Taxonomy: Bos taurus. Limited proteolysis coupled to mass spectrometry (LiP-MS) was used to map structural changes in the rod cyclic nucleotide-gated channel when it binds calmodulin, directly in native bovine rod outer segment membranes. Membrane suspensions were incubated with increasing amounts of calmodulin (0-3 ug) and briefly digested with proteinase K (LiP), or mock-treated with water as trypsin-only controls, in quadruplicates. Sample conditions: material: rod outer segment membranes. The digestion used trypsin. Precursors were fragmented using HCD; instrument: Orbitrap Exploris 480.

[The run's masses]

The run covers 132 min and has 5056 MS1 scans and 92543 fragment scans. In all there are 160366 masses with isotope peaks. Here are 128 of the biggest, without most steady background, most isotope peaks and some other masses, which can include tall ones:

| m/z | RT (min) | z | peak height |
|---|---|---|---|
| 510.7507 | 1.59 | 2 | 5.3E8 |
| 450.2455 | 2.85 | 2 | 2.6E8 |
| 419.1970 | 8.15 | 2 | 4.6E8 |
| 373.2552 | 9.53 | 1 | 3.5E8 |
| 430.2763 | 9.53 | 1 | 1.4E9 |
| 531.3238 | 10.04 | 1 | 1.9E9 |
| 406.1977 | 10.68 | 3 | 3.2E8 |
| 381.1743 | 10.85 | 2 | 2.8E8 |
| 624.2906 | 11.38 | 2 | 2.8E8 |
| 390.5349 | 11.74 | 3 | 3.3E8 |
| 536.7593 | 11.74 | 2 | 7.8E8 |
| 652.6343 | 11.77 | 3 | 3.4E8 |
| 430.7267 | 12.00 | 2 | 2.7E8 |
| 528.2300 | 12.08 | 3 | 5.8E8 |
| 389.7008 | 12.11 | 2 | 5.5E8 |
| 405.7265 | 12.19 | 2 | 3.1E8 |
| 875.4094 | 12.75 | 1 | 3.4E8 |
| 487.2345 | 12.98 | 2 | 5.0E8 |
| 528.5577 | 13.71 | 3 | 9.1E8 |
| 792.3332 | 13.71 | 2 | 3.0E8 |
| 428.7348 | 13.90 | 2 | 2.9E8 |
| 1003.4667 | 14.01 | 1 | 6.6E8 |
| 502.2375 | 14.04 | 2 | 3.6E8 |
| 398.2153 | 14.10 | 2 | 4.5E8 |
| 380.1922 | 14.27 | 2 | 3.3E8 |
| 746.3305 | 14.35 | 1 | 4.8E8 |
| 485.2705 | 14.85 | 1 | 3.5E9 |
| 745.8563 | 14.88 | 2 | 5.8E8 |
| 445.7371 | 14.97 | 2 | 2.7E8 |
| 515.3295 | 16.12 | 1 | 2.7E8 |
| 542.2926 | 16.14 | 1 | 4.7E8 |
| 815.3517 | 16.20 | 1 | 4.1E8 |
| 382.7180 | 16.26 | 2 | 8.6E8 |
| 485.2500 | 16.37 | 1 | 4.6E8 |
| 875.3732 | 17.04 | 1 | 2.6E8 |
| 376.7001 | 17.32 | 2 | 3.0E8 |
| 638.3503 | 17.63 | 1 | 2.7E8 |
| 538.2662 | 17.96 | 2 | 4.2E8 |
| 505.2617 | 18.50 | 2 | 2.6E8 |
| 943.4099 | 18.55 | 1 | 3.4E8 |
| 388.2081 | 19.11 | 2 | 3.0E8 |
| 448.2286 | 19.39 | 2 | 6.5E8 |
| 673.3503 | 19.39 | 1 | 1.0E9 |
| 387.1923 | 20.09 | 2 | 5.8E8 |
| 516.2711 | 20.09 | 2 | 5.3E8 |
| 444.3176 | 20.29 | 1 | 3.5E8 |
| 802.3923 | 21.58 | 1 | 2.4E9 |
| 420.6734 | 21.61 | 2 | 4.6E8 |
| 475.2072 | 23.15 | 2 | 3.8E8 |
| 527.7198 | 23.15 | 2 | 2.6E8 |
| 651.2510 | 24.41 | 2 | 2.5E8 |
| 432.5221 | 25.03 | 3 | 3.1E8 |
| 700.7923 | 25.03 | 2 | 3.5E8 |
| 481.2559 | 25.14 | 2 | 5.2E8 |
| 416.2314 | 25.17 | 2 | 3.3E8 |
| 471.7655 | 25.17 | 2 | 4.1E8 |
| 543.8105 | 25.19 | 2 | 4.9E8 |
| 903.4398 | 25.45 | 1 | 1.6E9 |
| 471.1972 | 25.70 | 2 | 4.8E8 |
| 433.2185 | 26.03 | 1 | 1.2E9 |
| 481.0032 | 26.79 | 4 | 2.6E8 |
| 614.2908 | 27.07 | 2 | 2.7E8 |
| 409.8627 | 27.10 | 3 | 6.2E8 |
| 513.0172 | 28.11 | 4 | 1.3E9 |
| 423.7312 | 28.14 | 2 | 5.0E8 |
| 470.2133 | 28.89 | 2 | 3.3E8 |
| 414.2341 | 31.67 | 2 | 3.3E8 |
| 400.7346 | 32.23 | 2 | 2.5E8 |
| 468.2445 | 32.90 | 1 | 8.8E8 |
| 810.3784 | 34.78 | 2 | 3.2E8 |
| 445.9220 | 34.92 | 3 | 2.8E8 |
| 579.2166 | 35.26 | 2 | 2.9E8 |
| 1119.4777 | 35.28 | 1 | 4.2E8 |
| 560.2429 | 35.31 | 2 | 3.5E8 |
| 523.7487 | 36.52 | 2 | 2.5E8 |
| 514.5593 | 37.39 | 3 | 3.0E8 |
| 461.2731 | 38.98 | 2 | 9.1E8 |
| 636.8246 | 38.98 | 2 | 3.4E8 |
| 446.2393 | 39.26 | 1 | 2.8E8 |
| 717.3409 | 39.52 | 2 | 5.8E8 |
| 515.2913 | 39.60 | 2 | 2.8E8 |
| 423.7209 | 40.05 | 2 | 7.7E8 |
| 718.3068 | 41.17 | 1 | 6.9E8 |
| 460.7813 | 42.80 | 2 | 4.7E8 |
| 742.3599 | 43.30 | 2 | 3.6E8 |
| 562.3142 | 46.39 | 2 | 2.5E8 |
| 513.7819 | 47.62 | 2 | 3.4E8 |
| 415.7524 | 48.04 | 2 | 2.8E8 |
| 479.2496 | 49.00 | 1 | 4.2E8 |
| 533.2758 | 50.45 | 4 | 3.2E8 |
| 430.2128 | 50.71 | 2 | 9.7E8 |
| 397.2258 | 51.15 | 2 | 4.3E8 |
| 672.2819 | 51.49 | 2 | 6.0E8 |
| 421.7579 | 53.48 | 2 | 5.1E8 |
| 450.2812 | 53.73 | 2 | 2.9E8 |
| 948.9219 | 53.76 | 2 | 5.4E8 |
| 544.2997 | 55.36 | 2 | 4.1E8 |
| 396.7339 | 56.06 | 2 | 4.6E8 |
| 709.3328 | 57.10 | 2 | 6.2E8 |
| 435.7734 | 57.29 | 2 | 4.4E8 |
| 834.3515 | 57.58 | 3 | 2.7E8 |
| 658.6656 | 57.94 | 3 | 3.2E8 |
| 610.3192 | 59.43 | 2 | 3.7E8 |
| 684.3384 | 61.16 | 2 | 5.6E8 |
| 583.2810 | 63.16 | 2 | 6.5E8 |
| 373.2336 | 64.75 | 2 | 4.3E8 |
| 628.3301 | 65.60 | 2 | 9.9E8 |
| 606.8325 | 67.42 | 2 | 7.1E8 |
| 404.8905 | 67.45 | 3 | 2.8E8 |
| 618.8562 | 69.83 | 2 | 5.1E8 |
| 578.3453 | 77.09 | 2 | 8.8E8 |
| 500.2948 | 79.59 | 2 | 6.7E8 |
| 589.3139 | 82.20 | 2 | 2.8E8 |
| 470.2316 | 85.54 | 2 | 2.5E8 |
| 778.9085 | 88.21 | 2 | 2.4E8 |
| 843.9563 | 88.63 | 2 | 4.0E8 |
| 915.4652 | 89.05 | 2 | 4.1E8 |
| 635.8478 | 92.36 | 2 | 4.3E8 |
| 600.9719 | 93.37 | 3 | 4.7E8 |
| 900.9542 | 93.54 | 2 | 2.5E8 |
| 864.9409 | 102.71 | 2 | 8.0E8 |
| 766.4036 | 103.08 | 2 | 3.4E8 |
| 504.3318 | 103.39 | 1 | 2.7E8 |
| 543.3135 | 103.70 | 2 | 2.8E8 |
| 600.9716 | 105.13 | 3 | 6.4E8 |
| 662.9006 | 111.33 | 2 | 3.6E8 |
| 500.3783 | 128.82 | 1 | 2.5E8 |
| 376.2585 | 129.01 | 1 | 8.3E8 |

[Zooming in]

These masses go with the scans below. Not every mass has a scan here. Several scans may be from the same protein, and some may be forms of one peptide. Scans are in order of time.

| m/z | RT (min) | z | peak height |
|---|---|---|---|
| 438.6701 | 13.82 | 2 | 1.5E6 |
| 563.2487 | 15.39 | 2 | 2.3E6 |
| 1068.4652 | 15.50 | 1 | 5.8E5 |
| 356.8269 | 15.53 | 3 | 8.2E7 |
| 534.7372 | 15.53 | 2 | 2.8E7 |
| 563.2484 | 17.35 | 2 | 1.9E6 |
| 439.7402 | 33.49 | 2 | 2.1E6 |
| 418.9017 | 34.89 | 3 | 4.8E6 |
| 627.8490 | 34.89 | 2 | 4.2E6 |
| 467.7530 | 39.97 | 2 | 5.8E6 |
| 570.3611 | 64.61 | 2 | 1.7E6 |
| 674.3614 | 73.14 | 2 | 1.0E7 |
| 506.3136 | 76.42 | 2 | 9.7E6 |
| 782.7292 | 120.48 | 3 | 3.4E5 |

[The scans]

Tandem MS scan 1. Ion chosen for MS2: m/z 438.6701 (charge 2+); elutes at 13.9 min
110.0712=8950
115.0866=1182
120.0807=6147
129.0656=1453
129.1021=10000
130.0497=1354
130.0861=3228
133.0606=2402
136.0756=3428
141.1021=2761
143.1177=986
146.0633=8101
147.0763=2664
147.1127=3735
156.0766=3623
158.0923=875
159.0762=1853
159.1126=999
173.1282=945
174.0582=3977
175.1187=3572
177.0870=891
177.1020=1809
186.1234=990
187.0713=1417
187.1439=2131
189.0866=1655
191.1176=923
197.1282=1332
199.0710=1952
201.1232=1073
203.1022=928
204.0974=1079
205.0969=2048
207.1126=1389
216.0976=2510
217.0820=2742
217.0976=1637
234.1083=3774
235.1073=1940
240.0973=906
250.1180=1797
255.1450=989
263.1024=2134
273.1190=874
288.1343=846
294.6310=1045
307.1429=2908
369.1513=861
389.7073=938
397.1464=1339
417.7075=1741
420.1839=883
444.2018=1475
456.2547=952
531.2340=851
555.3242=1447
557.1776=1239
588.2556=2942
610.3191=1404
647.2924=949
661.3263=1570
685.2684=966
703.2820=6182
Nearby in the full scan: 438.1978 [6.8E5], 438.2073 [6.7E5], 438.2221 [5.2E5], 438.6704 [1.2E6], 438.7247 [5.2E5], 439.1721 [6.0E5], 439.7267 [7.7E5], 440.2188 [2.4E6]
Sequence: [Acetyl]-MDGSHC[Carbamidomethyl]K
P(correct): 99%
Source protein: Inward rectifier potassium channel 13 (KCNJ13, E1BN00)
Annotated peaks: 147.1127: y1, 307.1429: y2, 444.2018: y3, 531.2340: y4, 588.2556: y5, 294.6310: y5^2, 703.2820: y6, 174.0582: b1, 129.1021: y1-18, 130.0861: y1-17, 685.2684: y6-18, 146.0633: a1, 397.1464: internal DGSH, 110.0712: imm H

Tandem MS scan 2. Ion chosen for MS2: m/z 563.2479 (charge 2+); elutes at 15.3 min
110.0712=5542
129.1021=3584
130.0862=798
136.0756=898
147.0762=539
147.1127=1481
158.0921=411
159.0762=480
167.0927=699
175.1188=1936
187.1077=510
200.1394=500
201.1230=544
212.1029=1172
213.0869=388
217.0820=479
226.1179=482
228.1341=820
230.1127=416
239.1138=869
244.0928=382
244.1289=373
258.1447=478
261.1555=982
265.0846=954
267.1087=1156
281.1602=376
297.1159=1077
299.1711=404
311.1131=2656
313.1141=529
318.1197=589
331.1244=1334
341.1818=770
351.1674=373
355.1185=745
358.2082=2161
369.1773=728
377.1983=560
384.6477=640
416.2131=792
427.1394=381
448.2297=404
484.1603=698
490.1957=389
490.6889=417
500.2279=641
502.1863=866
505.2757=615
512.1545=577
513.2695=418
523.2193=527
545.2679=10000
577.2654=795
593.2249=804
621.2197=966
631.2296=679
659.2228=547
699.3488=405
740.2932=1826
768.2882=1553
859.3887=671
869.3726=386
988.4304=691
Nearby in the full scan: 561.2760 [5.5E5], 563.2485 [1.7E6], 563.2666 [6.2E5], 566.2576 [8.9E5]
Sequence: HEC[Carbamidomethyl]H[Carbamidomethyl]FPNK
P(correct): 90%
Source protein: Retinal-specific phospholipid-transporting ATPase ABCA4 (ABCA4, F1MWM0)
Annotated peaks: 147.1127: y1, 261.1555: y2, 358.2082: y3, 505.2757: y4, 859.3887: y6, 988.4304: y7, 267.1087: b2, 427.1394: b3, 621.2197: b4, 311.1131: b4^2, 768.2882: b5, 384.6477: b5^2, 490.1957: b7^2, 129.1021: y1-18, 130.0862: y1-17, 244.1289: y2-17, 341.1818: y3-17, 239.1138: a2, 593.2249: a4, 740.2932: a5, 484.1603: internal EC[Carbamidomethyl]H[Carbamidomethyl], 502.1863: internal C[Carbamidomethyl]H[Carbamidomethyl]F, 631.2296: internal EC[Carbamidomethyl]H[Carbamidomethyl]F, 110.0712: imm H

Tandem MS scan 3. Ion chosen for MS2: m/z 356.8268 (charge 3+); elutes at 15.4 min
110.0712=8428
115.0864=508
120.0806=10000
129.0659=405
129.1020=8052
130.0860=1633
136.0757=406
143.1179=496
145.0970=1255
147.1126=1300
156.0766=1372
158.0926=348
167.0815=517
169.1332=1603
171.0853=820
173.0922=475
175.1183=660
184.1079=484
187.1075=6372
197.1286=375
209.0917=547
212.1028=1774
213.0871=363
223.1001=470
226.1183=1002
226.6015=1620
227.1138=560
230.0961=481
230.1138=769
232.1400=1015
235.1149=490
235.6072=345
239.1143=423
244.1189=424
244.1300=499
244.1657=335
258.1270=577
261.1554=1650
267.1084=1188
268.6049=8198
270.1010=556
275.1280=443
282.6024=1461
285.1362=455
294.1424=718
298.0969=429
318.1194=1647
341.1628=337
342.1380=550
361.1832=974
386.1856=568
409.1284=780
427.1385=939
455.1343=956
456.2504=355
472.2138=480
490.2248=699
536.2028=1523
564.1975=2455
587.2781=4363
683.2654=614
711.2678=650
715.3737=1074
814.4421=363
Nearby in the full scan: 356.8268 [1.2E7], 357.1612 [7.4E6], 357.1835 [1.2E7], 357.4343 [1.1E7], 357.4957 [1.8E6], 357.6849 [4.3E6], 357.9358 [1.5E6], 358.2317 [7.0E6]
Relative to scan 2, the neutral mass is about 57.02 Da lighter. The peaks in common include scan 2's b2, b3, y1 and y2. Moved by the same mass, divided by the ion's charge: that scan's b4 to 564.1975, b4^2 to 282.6024, b5 to 711.2678.
Sequence: HEC[Carbamidomethyl]HFPNK
P(correct): 99%
Source protein: Retinal-specific phospholipid-transporting ATPase ABCA4 (ABCA4, F1MWM0)
Annotated peaks: 147.1126: y1, 261.1554: y2, 267.1084: b2, 427.1385: b3, 564.1975: b4, 282.6024: b4^2, 711.2678: b5, 129.1020: y1-18, 130.0860: y1-17, 244.1300: y2-17, 409.1284: b3-18, 239.1143: a2, 536.2028: a4, 110.0712: imm H, 120.0806: imm F

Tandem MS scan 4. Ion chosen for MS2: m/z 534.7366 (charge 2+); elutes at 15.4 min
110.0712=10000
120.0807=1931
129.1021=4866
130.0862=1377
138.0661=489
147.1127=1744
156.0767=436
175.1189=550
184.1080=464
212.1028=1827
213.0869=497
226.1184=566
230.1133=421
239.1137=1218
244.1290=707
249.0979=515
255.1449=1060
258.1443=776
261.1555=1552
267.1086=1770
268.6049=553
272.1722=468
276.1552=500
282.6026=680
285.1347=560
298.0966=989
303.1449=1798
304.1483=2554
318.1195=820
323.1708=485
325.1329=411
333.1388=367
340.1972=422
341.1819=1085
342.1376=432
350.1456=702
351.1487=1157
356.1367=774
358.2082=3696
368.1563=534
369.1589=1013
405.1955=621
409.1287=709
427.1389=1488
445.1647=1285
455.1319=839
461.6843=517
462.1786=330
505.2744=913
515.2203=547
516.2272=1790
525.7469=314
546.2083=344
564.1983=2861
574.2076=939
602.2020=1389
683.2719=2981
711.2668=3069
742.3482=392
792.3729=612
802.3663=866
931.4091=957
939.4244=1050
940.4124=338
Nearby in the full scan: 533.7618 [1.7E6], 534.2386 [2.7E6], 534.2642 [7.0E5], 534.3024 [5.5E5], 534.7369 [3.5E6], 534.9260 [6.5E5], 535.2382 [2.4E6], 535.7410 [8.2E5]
Same neutral mass as scan 3, in a different charge state and at about the same time. Recurring here: scan 3's b2, b3, b4, b4^2, b5, y1 and y2.
Sequence: HEC[Carbamidomethyl]HFPNK
P(correct): 99%
Source protein: Retinal-specific phospholipid-transporting ATPase ABCA4 (ABCA4, F1MWM0)
Annotated peaks: 147.1127: y1, 261.1555: y2, 358.2082: y3, 505.2744: y4, 802.3663: y6, 931.4091: y7, 267.1086: b2, 427.1389: b3, 564.1983: b4, 282.6026: b4^2, 711.2668: b5, 356.1367: b5^2, 461.6843: b7^2, 129.1021: y1-18, 130.0862: y1-17, 244.1290: y2-17, 340.1972: y3-18, 341.1819: y3-17, 249.0979: b2-18, 409.1287: b3-18, 239.1137: a2, 683.2719: a5, 184.1080: internal PN-28, 212.1028: internal PN, 285.1347: internal HF, 298.0966: internal C[Carbamidomethyl]H, 445.1647: internal C[Carbamidomethyl]HF, 574.2076: internal EC[Carbamidomethyl]HF, 110.0712: imm H, 120.0807: imm F

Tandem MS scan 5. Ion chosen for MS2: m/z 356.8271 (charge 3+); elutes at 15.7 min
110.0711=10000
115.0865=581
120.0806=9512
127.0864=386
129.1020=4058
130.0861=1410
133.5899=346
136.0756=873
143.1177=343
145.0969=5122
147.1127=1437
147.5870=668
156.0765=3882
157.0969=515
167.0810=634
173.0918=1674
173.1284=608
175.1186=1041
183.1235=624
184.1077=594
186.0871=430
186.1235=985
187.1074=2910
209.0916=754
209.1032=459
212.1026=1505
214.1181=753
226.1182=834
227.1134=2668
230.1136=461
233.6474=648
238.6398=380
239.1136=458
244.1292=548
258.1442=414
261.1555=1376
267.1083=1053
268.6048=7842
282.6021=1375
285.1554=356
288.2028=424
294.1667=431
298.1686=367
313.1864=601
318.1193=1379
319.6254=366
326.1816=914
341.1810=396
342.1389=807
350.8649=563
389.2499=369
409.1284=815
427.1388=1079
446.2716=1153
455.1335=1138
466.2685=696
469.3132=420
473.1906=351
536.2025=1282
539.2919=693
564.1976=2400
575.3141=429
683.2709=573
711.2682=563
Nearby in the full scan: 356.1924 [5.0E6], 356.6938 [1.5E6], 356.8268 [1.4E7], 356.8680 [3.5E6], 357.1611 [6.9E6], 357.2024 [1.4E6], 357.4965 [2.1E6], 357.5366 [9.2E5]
The same neutral mass as scan 4, at another charge and at about the same time. The peaks in common include that scan's b2, b3, b4, b4^2, b5, y1 and y2.
Sequence: HEC[Carbamidomethyl]HFPNK
P(correct): 99%
Source protein: Retinal-specific phospholipid-transporting ATPase ABCA4 (ABCA4, F1MWM0)
Annotated peaks: 147.1127: y1, 261.1555: y2, 267.1083: b2, 427.1388: b3, 564.1976: b4, 282.6021: b4^2, 711.2682: b5, 129.1020: y1-18, 130.0861: y1-17, 244.1292: y2-17, 341.1810: y3-17, 409.1284: b3-18, 239.1136: a2, 536.2025: a4, 683.2709: a5, 110.0711: imm H, 120.0806: imm F

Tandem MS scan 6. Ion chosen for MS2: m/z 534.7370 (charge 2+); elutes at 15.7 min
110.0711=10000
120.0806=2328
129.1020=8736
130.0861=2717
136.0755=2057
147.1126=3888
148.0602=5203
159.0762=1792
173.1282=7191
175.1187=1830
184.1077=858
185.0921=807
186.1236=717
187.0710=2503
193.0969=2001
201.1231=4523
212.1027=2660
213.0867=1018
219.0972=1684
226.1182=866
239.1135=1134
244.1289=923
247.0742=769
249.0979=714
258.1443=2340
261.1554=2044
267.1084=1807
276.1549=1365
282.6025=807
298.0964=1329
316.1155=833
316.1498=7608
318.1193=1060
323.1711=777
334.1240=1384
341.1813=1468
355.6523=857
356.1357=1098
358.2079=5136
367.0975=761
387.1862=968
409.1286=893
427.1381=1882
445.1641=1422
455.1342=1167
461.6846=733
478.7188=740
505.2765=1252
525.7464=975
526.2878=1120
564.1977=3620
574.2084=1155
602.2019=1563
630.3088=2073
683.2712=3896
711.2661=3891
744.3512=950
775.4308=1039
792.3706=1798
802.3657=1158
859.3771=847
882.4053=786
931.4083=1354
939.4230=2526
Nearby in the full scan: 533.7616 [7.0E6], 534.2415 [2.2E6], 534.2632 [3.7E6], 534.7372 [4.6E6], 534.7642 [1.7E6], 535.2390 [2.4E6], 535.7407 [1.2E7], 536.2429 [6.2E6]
The same neutral mass as scan 5, at another charge and at about the same time. Recurring here: that scan's b2, b3, b4, b4^2, b5, y1 and y2.
Sequence: HEC[Carbamidomethyl]HFPNK
P(correct): 99%
Source protein: Retinal-specific phospholipid-transporting ATPase ABCA4 (ABCA4, F1MWM0)
Annotated peaks: 147.1126: y1, 261.1554: y2, 358.2079: y3, 505.2765: y4, 802.3657: y6, 931.4083: y7, 267.1084: b2, 427.1381: b3, 564.1977: b4, 282.6025: b4^2, 711.2661: b5, 356.1357: b5^2, 461.6846: b7^2, 129.1020: y1-18, 130.0861: y1-17, 244.1289: y2-17, 341.1813: y3-17, 249.0979: b2-18, 409.1286: b3-18, 239.1135: a2, 683.2712: a5, 445.1641: internal C[Carbamidomethyl]HF, 574.2084: internal EC[Carbamidomethyl]HF, 110.0711: imm H, 120.0806: imm F

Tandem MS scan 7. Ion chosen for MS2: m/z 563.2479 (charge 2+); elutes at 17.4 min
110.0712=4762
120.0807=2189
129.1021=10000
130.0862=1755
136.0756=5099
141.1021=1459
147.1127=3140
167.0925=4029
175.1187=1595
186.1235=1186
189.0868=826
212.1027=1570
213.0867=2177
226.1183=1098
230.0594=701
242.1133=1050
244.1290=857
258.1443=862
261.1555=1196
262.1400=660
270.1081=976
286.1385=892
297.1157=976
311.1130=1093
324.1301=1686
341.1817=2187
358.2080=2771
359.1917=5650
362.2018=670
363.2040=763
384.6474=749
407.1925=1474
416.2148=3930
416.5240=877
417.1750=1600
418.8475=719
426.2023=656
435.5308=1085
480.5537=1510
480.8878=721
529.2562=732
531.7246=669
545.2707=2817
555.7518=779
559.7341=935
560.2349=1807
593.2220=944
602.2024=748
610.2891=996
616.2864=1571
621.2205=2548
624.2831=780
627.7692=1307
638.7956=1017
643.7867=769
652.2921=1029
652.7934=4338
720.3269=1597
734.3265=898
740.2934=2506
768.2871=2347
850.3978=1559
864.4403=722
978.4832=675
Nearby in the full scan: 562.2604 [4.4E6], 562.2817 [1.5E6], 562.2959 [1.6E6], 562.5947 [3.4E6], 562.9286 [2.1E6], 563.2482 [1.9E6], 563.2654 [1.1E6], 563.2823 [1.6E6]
Same precursor as scan 2, but 2 min later. A modification may sit on another residue here, which would move the fragments between the two sites. The peaks in common include scan 2's b4, b4^2, b5, b5^2, y1, y2 and y3.
Sequence: H[Carbamidomethyl]EC[Carbamidomethyl]HFPNK
P(correct): 55%
Competing matches: [Carbamidomethyl]-HEC[Carbamidomethyl]HFPNK [10%]; HE[Carbamidomethyl]C[Carbamidomethyl]HFPNK [10%]
These differ only in where the modification sits.
Source protein: Retinal-specific phospholipid-transporting ATPase ABCA4 (ABCA4, F1MWM0), if the peptide is right
Annotated peaks (top candidate): 147.1127: y1, 261.1555: y2, 358.2080: y3, 324.1301: b2, 621.2205: b4, 311.1130: b4^2, 768.2871: b5, 384.6474: b5^2, 129.1021: y1-18, 130.0862: y1-17, 244.1290: y2-17, 341.1817: y3-17, 167.0925: a1, 593.2220: a4, 740.2934: a5, 110.0712: imm H, 120.0807: imm F

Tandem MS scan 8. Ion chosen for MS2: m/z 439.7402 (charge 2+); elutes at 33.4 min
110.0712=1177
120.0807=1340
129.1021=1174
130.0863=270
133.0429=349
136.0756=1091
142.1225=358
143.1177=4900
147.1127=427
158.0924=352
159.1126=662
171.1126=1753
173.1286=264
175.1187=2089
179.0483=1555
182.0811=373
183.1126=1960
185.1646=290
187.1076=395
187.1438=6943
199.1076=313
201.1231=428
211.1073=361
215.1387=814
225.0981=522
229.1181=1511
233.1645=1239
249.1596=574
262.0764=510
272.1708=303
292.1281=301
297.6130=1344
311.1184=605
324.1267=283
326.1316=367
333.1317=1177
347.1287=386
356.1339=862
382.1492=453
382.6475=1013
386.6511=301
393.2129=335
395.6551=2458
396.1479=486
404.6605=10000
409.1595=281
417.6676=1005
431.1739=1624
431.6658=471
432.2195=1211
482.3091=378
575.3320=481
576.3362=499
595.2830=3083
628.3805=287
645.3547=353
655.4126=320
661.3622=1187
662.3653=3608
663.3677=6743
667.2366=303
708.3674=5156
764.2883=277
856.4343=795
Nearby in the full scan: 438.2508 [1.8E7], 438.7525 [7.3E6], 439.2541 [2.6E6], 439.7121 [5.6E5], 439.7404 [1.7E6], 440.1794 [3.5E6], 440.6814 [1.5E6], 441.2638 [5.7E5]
Sequence: AVLYQER
P(correct): 90%
Source protein: Inward rectifier potassium channel 13 (KCNJ13, E1BN00)
Annotated peaks: 175.1187: y1, 432.2195: y3, 595.2830: y4, 708.3674: y5, 171.1126: b2, 158.0924: y1-17, 143.1177: a2, 136.0756: imm Y

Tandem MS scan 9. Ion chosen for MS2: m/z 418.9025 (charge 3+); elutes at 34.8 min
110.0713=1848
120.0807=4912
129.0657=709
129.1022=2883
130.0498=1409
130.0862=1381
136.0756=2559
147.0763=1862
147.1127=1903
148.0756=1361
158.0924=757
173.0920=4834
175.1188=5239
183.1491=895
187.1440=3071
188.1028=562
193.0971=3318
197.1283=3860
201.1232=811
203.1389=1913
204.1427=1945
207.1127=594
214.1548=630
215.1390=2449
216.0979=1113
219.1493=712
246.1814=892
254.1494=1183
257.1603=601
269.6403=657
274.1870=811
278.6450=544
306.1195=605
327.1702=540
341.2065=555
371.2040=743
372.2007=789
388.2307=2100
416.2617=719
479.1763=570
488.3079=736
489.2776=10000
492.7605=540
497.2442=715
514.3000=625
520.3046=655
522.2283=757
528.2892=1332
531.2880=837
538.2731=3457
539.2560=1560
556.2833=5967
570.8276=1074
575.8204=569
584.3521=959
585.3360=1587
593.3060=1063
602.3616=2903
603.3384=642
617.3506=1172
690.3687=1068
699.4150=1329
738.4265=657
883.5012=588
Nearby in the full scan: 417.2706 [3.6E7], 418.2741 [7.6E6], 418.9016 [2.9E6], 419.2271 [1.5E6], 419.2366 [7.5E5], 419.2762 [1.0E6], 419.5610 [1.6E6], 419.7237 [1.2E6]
Sequence: NTRPSPLTNVR
P(correct): 99%
Source protein: Inward rectifier potassium channel 13 (KCNJ13, E1BN00)
Annotated peaks: 175.1188: y1, 274.1870: y2, 388.2307: y3, 489.2776: y4, 602.3616: y5, 699.4150: y6, 883.5012: y8, 520.3046: y9^2, 570.8276: y10^2, 216.0979: b2, 372.2007: b3, 556.2833: b5, 278.6450: b5^2, 327.1702: b6^2, 158.0924: y1-17, 257.1603: y2-17, 371.2040: y3-17, 584.3521: y5-18, 585.3360: y5-17, 341.2065: y6-18^2, 538.2731: b5-18, 539.2560: b5-17, 269.6403: b5-18^2, 188.1028: a2, 528.2892: a5, 187.1440: internal LT-28, 197.1283: internal LT-18, 215.1390: internal LT

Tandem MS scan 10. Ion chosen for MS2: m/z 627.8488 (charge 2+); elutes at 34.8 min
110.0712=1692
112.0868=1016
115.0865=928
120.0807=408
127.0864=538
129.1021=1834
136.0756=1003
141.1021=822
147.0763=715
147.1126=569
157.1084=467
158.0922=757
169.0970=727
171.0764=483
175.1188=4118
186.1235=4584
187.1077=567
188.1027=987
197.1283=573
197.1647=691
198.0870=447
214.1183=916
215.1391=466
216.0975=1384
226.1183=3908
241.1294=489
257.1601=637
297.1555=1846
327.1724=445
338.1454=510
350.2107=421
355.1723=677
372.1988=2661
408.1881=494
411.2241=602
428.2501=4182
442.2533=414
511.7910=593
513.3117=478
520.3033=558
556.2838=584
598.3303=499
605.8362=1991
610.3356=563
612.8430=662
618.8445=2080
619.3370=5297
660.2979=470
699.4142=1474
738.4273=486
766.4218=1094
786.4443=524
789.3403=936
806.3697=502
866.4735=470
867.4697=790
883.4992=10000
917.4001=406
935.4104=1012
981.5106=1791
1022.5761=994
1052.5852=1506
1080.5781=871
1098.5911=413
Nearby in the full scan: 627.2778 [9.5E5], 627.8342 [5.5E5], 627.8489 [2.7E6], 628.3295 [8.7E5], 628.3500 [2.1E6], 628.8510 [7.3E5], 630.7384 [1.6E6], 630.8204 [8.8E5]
The same neutral mass as scan 9, at another charge and at about the same time. Recurring here: that scan's b2, b3, b5, b6^2, y1, y6, y8 and y9^2.
Sequence: NTRPSPLTNVR
P(correct): 99%
Source protein: Inward rectifier potassium channel 13 (KCNJ13, E1BN00)
Annotated peaks: 175.1188: y1, 699.4142: y6, 350.2107: y6^2, 786.4443: y7, 883.4992: y8, 442.2533: y8^2, 520.3033: y9^2, 216.0975: b2, 372.1988: b3, 556.2838: b5, 327.1724: b6^2, 766.4218: b7, 867.4697: b8, 981.5106: b9, 1080.5781: b10, 157.1084: y1-18, 158.0922: y1-17, 257.1601: y2-17, 866.4735: y8-17, 1022.5761: y9-17, 511.7910: y9-17^2, 198.0870: b2-18, 355.1723: b3-17, 188.1027: a2, 738.4273: a7, 1052.5852: a10, 618.8445: precursor-18^2, 619.3370: precursor-17^2, 186.1235: internal NV-28, 197.1283: internal LT-18, 214.1183: internal NV, 215.1391: internal LT, 428.2501: internal LTNV, 112.0868: imm R-17

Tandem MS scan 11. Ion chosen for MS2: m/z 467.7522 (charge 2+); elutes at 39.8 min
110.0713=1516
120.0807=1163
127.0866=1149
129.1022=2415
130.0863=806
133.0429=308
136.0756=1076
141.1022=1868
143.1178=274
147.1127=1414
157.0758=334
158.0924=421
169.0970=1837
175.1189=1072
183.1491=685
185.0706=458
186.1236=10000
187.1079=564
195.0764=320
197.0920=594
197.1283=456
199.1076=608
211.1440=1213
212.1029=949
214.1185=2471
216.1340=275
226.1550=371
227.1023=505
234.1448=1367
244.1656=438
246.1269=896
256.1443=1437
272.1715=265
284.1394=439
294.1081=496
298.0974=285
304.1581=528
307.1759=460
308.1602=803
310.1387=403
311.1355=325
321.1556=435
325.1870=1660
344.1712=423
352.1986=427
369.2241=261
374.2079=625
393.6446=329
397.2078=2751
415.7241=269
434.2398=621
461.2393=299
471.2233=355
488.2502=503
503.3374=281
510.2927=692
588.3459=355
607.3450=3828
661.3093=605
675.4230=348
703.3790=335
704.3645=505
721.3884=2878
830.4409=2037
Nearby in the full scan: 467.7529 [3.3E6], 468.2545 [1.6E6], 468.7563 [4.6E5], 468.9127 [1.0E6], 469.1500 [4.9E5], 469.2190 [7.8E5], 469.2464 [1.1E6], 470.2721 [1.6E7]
Sequence: NVNPLYSK
P(correct): 99%
Source protein: Retinal-specific phospholipid-transporting ATPase ABCA4 (ABCA4, F1MWM0)
Annotated peaks: 147.1127: y1, 234.1448: y2, 397.2078: y3, 510.2927: y4, 607.3450: y5, 721.3884: y6, 214.1185: b2, 129.1022: y1-18, 130.0863: y1-17, 216.1340: y2-18, 703.3790: y6-18, 704.3645: y6-17, 197.0920: b2-17, 311.1355: b3-17, 186.1236: a2, 183.1491: internal PL-28, 211.1440: internal PL, 212.1029: internal NP, 325.1870: internal NPL, 374.2079: internal PLY, 461.2393: internal PLYS, 488.2502: internal NPLY, 136.0756: imm Y

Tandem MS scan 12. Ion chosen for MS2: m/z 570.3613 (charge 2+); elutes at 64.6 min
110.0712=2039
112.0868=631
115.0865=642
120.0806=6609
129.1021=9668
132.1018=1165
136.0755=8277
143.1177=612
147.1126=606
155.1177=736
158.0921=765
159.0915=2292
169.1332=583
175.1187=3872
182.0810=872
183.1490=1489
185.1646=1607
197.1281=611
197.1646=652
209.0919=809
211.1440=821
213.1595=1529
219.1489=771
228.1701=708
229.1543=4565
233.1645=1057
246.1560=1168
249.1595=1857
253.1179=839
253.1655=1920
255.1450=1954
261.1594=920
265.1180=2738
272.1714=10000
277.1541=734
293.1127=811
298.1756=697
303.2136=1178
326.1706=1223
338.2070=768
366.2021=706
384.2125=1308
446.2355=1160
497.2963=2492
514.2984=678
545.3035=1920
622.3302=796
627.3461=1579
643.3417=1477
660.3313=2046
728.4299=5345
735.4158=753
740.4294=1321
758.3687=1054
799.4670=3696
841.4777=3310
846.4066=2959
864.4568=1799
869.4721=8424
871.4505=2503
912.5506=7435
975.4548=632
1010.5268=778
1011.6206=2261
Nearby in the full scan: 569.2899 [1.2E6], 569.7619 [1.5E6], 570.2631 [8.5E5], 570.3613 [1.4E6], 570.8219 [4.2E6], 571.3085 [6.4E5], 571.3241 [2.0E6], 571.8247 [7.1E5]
Sequence: KVIAPLLTER
P(correct): 99%
Source protein: Inward rectifier potassium channel 13 (KCNJ13, E1BN00)
Annotated peaks: 175.1187: y1, 728.4299: y6, 799.4670: y7, 912.5506: y8, 1011.6206: y9, 228.1701: b2, 158.0921: y1-17, 211.1440: b2-17, 112.0868: imm R-17

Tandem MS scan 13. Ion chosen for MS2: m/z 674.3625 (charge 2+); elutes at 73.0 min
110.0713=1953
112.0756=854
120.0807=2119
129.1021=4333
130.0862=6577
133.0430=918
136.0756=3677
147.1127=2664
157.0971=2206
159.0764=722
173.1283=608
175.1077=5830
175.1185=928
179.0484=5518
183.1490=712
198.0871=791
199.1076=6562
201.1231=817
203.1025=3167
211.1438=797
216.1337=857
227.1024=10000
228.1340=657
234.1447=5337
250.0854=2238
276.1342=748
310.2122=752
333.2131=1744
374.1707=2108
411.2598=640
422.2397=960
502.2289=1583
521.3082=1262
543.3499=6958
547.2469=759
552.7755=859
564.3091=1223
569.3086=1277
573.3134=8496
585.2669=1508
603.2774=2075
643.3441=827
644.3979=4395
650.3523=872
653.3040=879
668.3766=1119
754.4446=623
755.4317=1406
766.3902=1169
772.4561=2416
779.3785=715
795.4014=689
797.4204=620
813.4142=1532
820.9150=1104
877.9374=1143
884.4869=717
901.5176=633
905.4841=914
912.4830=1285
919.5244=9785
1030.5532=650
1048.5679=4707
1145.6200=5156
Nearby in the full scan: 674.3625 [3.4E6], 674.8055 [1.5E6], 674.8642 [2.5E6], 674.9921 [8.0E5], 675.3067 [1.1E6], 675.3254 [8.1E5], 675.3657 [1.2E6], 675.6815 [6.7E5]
Sequence: TTPEFQTPLVSK
P(correct): 99%
Source protein: Inward rectifier potassium channel 13 (KCNJ13, E1BN00)
Annotated peaks: 147.1127: y1, 234.1447: y2, 333.2131: y3, 543.3499: y5, 644.3979: y6, 772.4561: y7, 919.5244: y8, 1048.5679: y9, 1145.6200: y10, 573.3134: y10^2, 203.1025: b2, 129.1021: y1-18, 130.0862: y1-17, 216.1337: y2-18, 754.4446: y7-18, 755.4317: y7-17, 901.5176: y8-18, 1030.5532: y9-18, 564.3091: y10-18^2, 175.1077: a2, 183.1490: internal PL-28, 199.1076: internal TP, 211.1438: internal PL, 227.1024: internal PE, 276.1342: internal FQ, 310.2122: internal PLV, 374.1707: internal PEF, 411.2598: internal TPLV, 502.2289: internal PEFQ, 603.2774: internal PEFQT, 120.0807: imm F

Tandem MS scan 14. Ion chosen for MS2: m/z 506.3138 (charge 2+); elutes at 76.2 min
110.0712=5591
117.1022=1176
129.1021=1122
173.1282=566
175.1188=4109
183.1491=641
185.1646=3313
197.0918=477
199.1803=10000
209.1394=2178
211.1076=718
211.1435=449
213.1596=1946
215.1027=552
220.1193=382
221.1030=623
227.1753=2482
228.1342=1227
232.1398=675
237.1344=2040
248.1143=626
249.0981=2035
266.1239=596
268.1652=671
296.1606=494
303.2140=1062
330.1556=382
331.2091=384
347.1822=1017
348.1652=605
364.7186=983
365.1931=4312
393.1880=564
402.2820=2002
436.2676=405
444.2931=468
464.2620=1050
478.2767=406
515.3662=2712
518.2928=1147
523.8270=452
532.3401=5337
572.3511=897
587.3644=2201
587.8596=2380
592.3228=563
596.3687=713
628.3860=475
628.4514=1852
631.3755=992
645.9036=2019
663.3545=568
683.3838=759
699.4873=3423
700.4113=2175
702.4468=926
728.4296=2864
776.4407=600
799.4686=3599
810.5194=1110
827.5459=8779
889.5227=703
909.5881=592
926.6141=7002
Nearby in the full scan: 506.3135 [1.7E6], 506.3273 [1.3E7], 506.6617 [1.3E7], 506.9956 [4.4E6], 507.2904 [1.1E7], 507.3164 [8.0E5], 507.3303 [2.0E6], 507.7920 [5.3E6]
Relative to scan 12, the neutral mass is about 128.10 Da lighter. Shared peaks include scan 12's y1, y6 and y7.
Sequence: VIAPLLTER
P(correct): 99%
Source protein: Inward rectifier potassium channel 13 (KCNJ13, E1BN00)
Annotated peaks: 175.1188: y1, 518.2928: y4, 631.3755: y5, 728.4296: y6, 364.7186: y6^2, 799.4686: y7, 213.1596: b2, 185.1646: a2
Likely also present: LIVQHVQALLVKR (3+, m/z 506.33): 227.1753: b2, 303.2140: y2, 402.2820: y3, 515.3662: y4, 628.4514: y5, 699.4873: y6, 827.5459: y7, 889.5227: b8, 926.6141: y8

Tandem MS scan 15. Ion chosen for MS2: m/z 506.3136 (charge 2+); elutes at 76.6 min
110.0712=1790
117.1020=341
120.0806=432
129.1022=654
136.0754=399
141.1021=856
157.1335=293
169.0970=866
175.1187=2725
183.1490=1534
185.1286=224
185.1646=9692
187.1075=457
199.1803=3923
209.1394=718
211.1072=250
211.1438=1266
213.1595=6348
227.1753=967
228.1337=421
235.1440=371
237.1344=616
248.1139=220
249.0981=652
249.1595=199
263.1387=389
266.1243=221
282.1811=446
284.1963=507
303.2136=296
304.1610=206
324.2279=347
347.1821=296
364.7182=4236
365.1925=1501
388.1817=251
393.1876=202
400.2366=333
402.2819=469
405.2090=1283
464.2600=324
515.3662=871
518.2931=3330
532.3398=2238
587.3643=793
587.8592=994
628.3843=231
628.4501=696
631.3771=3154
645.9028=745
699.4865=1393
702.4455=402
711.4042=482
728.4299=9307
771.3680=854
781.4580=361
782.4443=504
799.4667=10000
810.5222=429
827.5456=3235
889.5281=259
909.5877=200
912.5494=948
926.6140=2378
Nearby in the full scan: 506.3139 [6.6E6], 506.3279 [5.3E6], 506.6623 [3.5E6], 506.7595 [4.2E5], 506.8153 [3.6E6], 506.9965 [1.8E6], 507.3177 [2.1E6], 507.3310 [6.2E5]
The same precursor as scan 14 and at about the same time. Shared peaks include scan 14's b2, y1, y4, y5, y6, y6^2 and y7.
Sequence: VIAPLLTER
P(correct): 99%
Source protein: Inward rectifier potassium channel 13 (KCNJ13, E1BN00)
Annotated peaks: 175.1187: y1, 304.1610: y2, 405.2090: y3, 518.2931: y4, 631.3771: y5, 728.4299: y6, 364.7182: y6^2, 799.4667: y7, 400.2366: y7^2, 912.5494: y8, 213.1595: b2, 284.1963: b3, 388.1817: y3-17, 711.4042: y6-17, 781.4580: y7-18, 782.4443: y7-17, 185.1646: a2, 141.1021: internal AP-28, 157.1335: internal IA-28, 169.0970: internal AP, 183.1490: internal PL-28, 185.1286: internal IA, 211.1438: internal PL, 282.1811: internal IAP, 324.2279: internal PLL
Likely also present: LIVQHVQALLVKR (3+, m/z 506.33): 227.1753: b2, 303.2136: y2, 402.2819: y3, 515.3662: y4, 628.4501: y5, 699.4865: y6, 827.5456: y7, 889.5281: b8, 926.6140: y8

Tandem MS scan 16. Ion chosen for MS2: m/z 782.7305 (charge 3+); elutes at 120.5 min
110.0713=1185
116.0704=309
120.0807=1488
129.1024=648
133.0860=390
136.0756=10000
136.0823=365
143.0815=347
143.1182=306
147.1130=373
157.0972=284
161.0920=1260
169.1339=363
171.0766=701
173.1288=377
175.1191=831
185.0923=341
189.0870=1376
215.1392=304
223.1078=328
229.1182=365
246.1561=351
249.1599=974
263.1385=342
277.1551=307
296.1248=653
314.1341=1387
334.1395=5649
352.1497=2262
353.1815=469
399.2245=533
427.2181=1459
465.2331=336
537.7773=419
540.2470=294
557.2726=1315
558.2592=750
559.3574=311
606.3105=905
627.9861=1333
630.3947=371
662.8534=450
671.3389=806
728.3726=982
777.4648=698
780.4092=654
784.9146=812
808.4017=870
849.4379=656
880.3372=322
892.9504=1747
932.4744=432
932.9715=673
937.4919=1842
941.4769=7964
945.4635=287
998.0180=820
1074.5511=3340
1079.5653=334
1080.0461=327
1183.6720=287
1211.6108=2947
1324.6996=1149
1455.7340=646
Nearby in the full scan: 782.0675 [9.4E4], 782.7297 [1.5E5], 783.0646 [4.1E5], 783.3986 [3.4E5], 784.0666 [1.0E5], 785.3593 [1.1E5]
Sequence: TSYLPSEIMLHHC[Carbamidomethyl]FASLLAR
P(correct): 99%
Source protein: Inward rectifier potassium channel 13 (KCNJ13, E1BN00)
Annotated peaks: 175.1191: y1, 246.1561: y2, 559.3574: y5, 630.3947: y6, 777.4648: y7, 937.4919: y8, 1074.5511: y9, 537.7773: y9^2, 1211.6108: y10, 606.3105: y10^2, 1324.6996: y11, 662.8534: y11^2, 1455.7340: y12, 728.3726: y12^2, 784.9146: y13^2, 849.4379: y14^2, 892.9504: y15^2, 941.4769: y16^2, 998.0180: y17^2, 189.0870: b2, 352.1497: b3, 465.2331: b4, 932.4744: y16-18^2, 932.9715: y16-17^2, 171.0766: b2-18, 334.1395: b3-18, 161.0920: a2, 157.0972: internal PS-28, 185.0923: internal PS, 249.1599: internal YL-28, 277.1551: internal YL, 296.1248: internal PSE-18, 314.1341: internal PSE, 427.2181: internal LPSE, 558.2592: internal PSEIM, 671.3389: internal PSEIML, 110.0713: imm H, 120.0807: imm F, 136.0756: imm Y

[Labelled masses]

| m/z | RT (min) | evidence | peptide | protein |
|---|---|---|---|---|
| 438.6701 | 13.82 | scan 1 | [Acetyl]-MDGSHC[Carbamidomethyl]K | KCNJ13 |
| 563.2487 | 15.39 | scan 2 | HEC[Carbamidomethyl]H[Carbamidomethyl]FPNK | ABCA4 |
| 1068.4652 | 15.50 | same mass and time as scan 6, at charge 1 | HEC[Carbamidomethyl]HFPNK | ABCA4 |
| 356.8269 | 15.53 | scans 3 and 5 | HEC[Carbamidomethyl]HFPNK | ABCA4 |
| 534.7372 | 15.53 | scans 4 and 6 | HEC[Carbamidomethyl]HFPNK | ABCA4 |
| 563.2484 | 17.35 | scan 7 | H[Carbamidomethyl]EC[Carbamidomethyl]HFPNK (uncertain) | ABCA4, if the peptide is right |
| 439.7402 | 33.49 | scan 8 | AVLYQER | KCNJ13 |
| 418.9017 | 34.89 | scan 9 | NTRPSPLTNVR | KCNJ13 |
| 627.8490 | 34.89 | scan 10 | NTRPSPLTNVR | KCNJ13 |
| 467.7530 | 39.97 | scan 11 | NVNPLYSK | ABCA4 |
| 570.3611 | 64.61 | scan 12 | KVIAPLLTER | KCNJ13 |
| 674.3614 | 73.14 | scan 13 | TTPEFQTPLVSK | KCNJ13 |
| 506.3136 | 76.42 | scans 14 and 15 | VIAPLLTER | KCNJ13 |
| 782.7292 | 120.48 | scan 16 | TSYLPSEIMLHHC[Carbamidomethyl]FASLLAR | KCNJ13 |

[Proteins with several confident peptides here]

- Scans 1, 8, 9, 10, 12, 13, 14, 15 and 16: 7 peptides of Inward rectifier potassium channel 13 (KCNJ13, E1BN00). These scans cover residues 1-16, 193-203, 206-212, 286-305 and 321-332 of its 360 residues.
- Scans 2, 3, 4, 5, 6 and 11: 2 peptides of Retinal-specific phospholipid-transporting ATPase ABCA4 (ABCA4, F1MWM0). These scans cover residues 44-59 of its 2281 residues. Scan 7 may belong here too.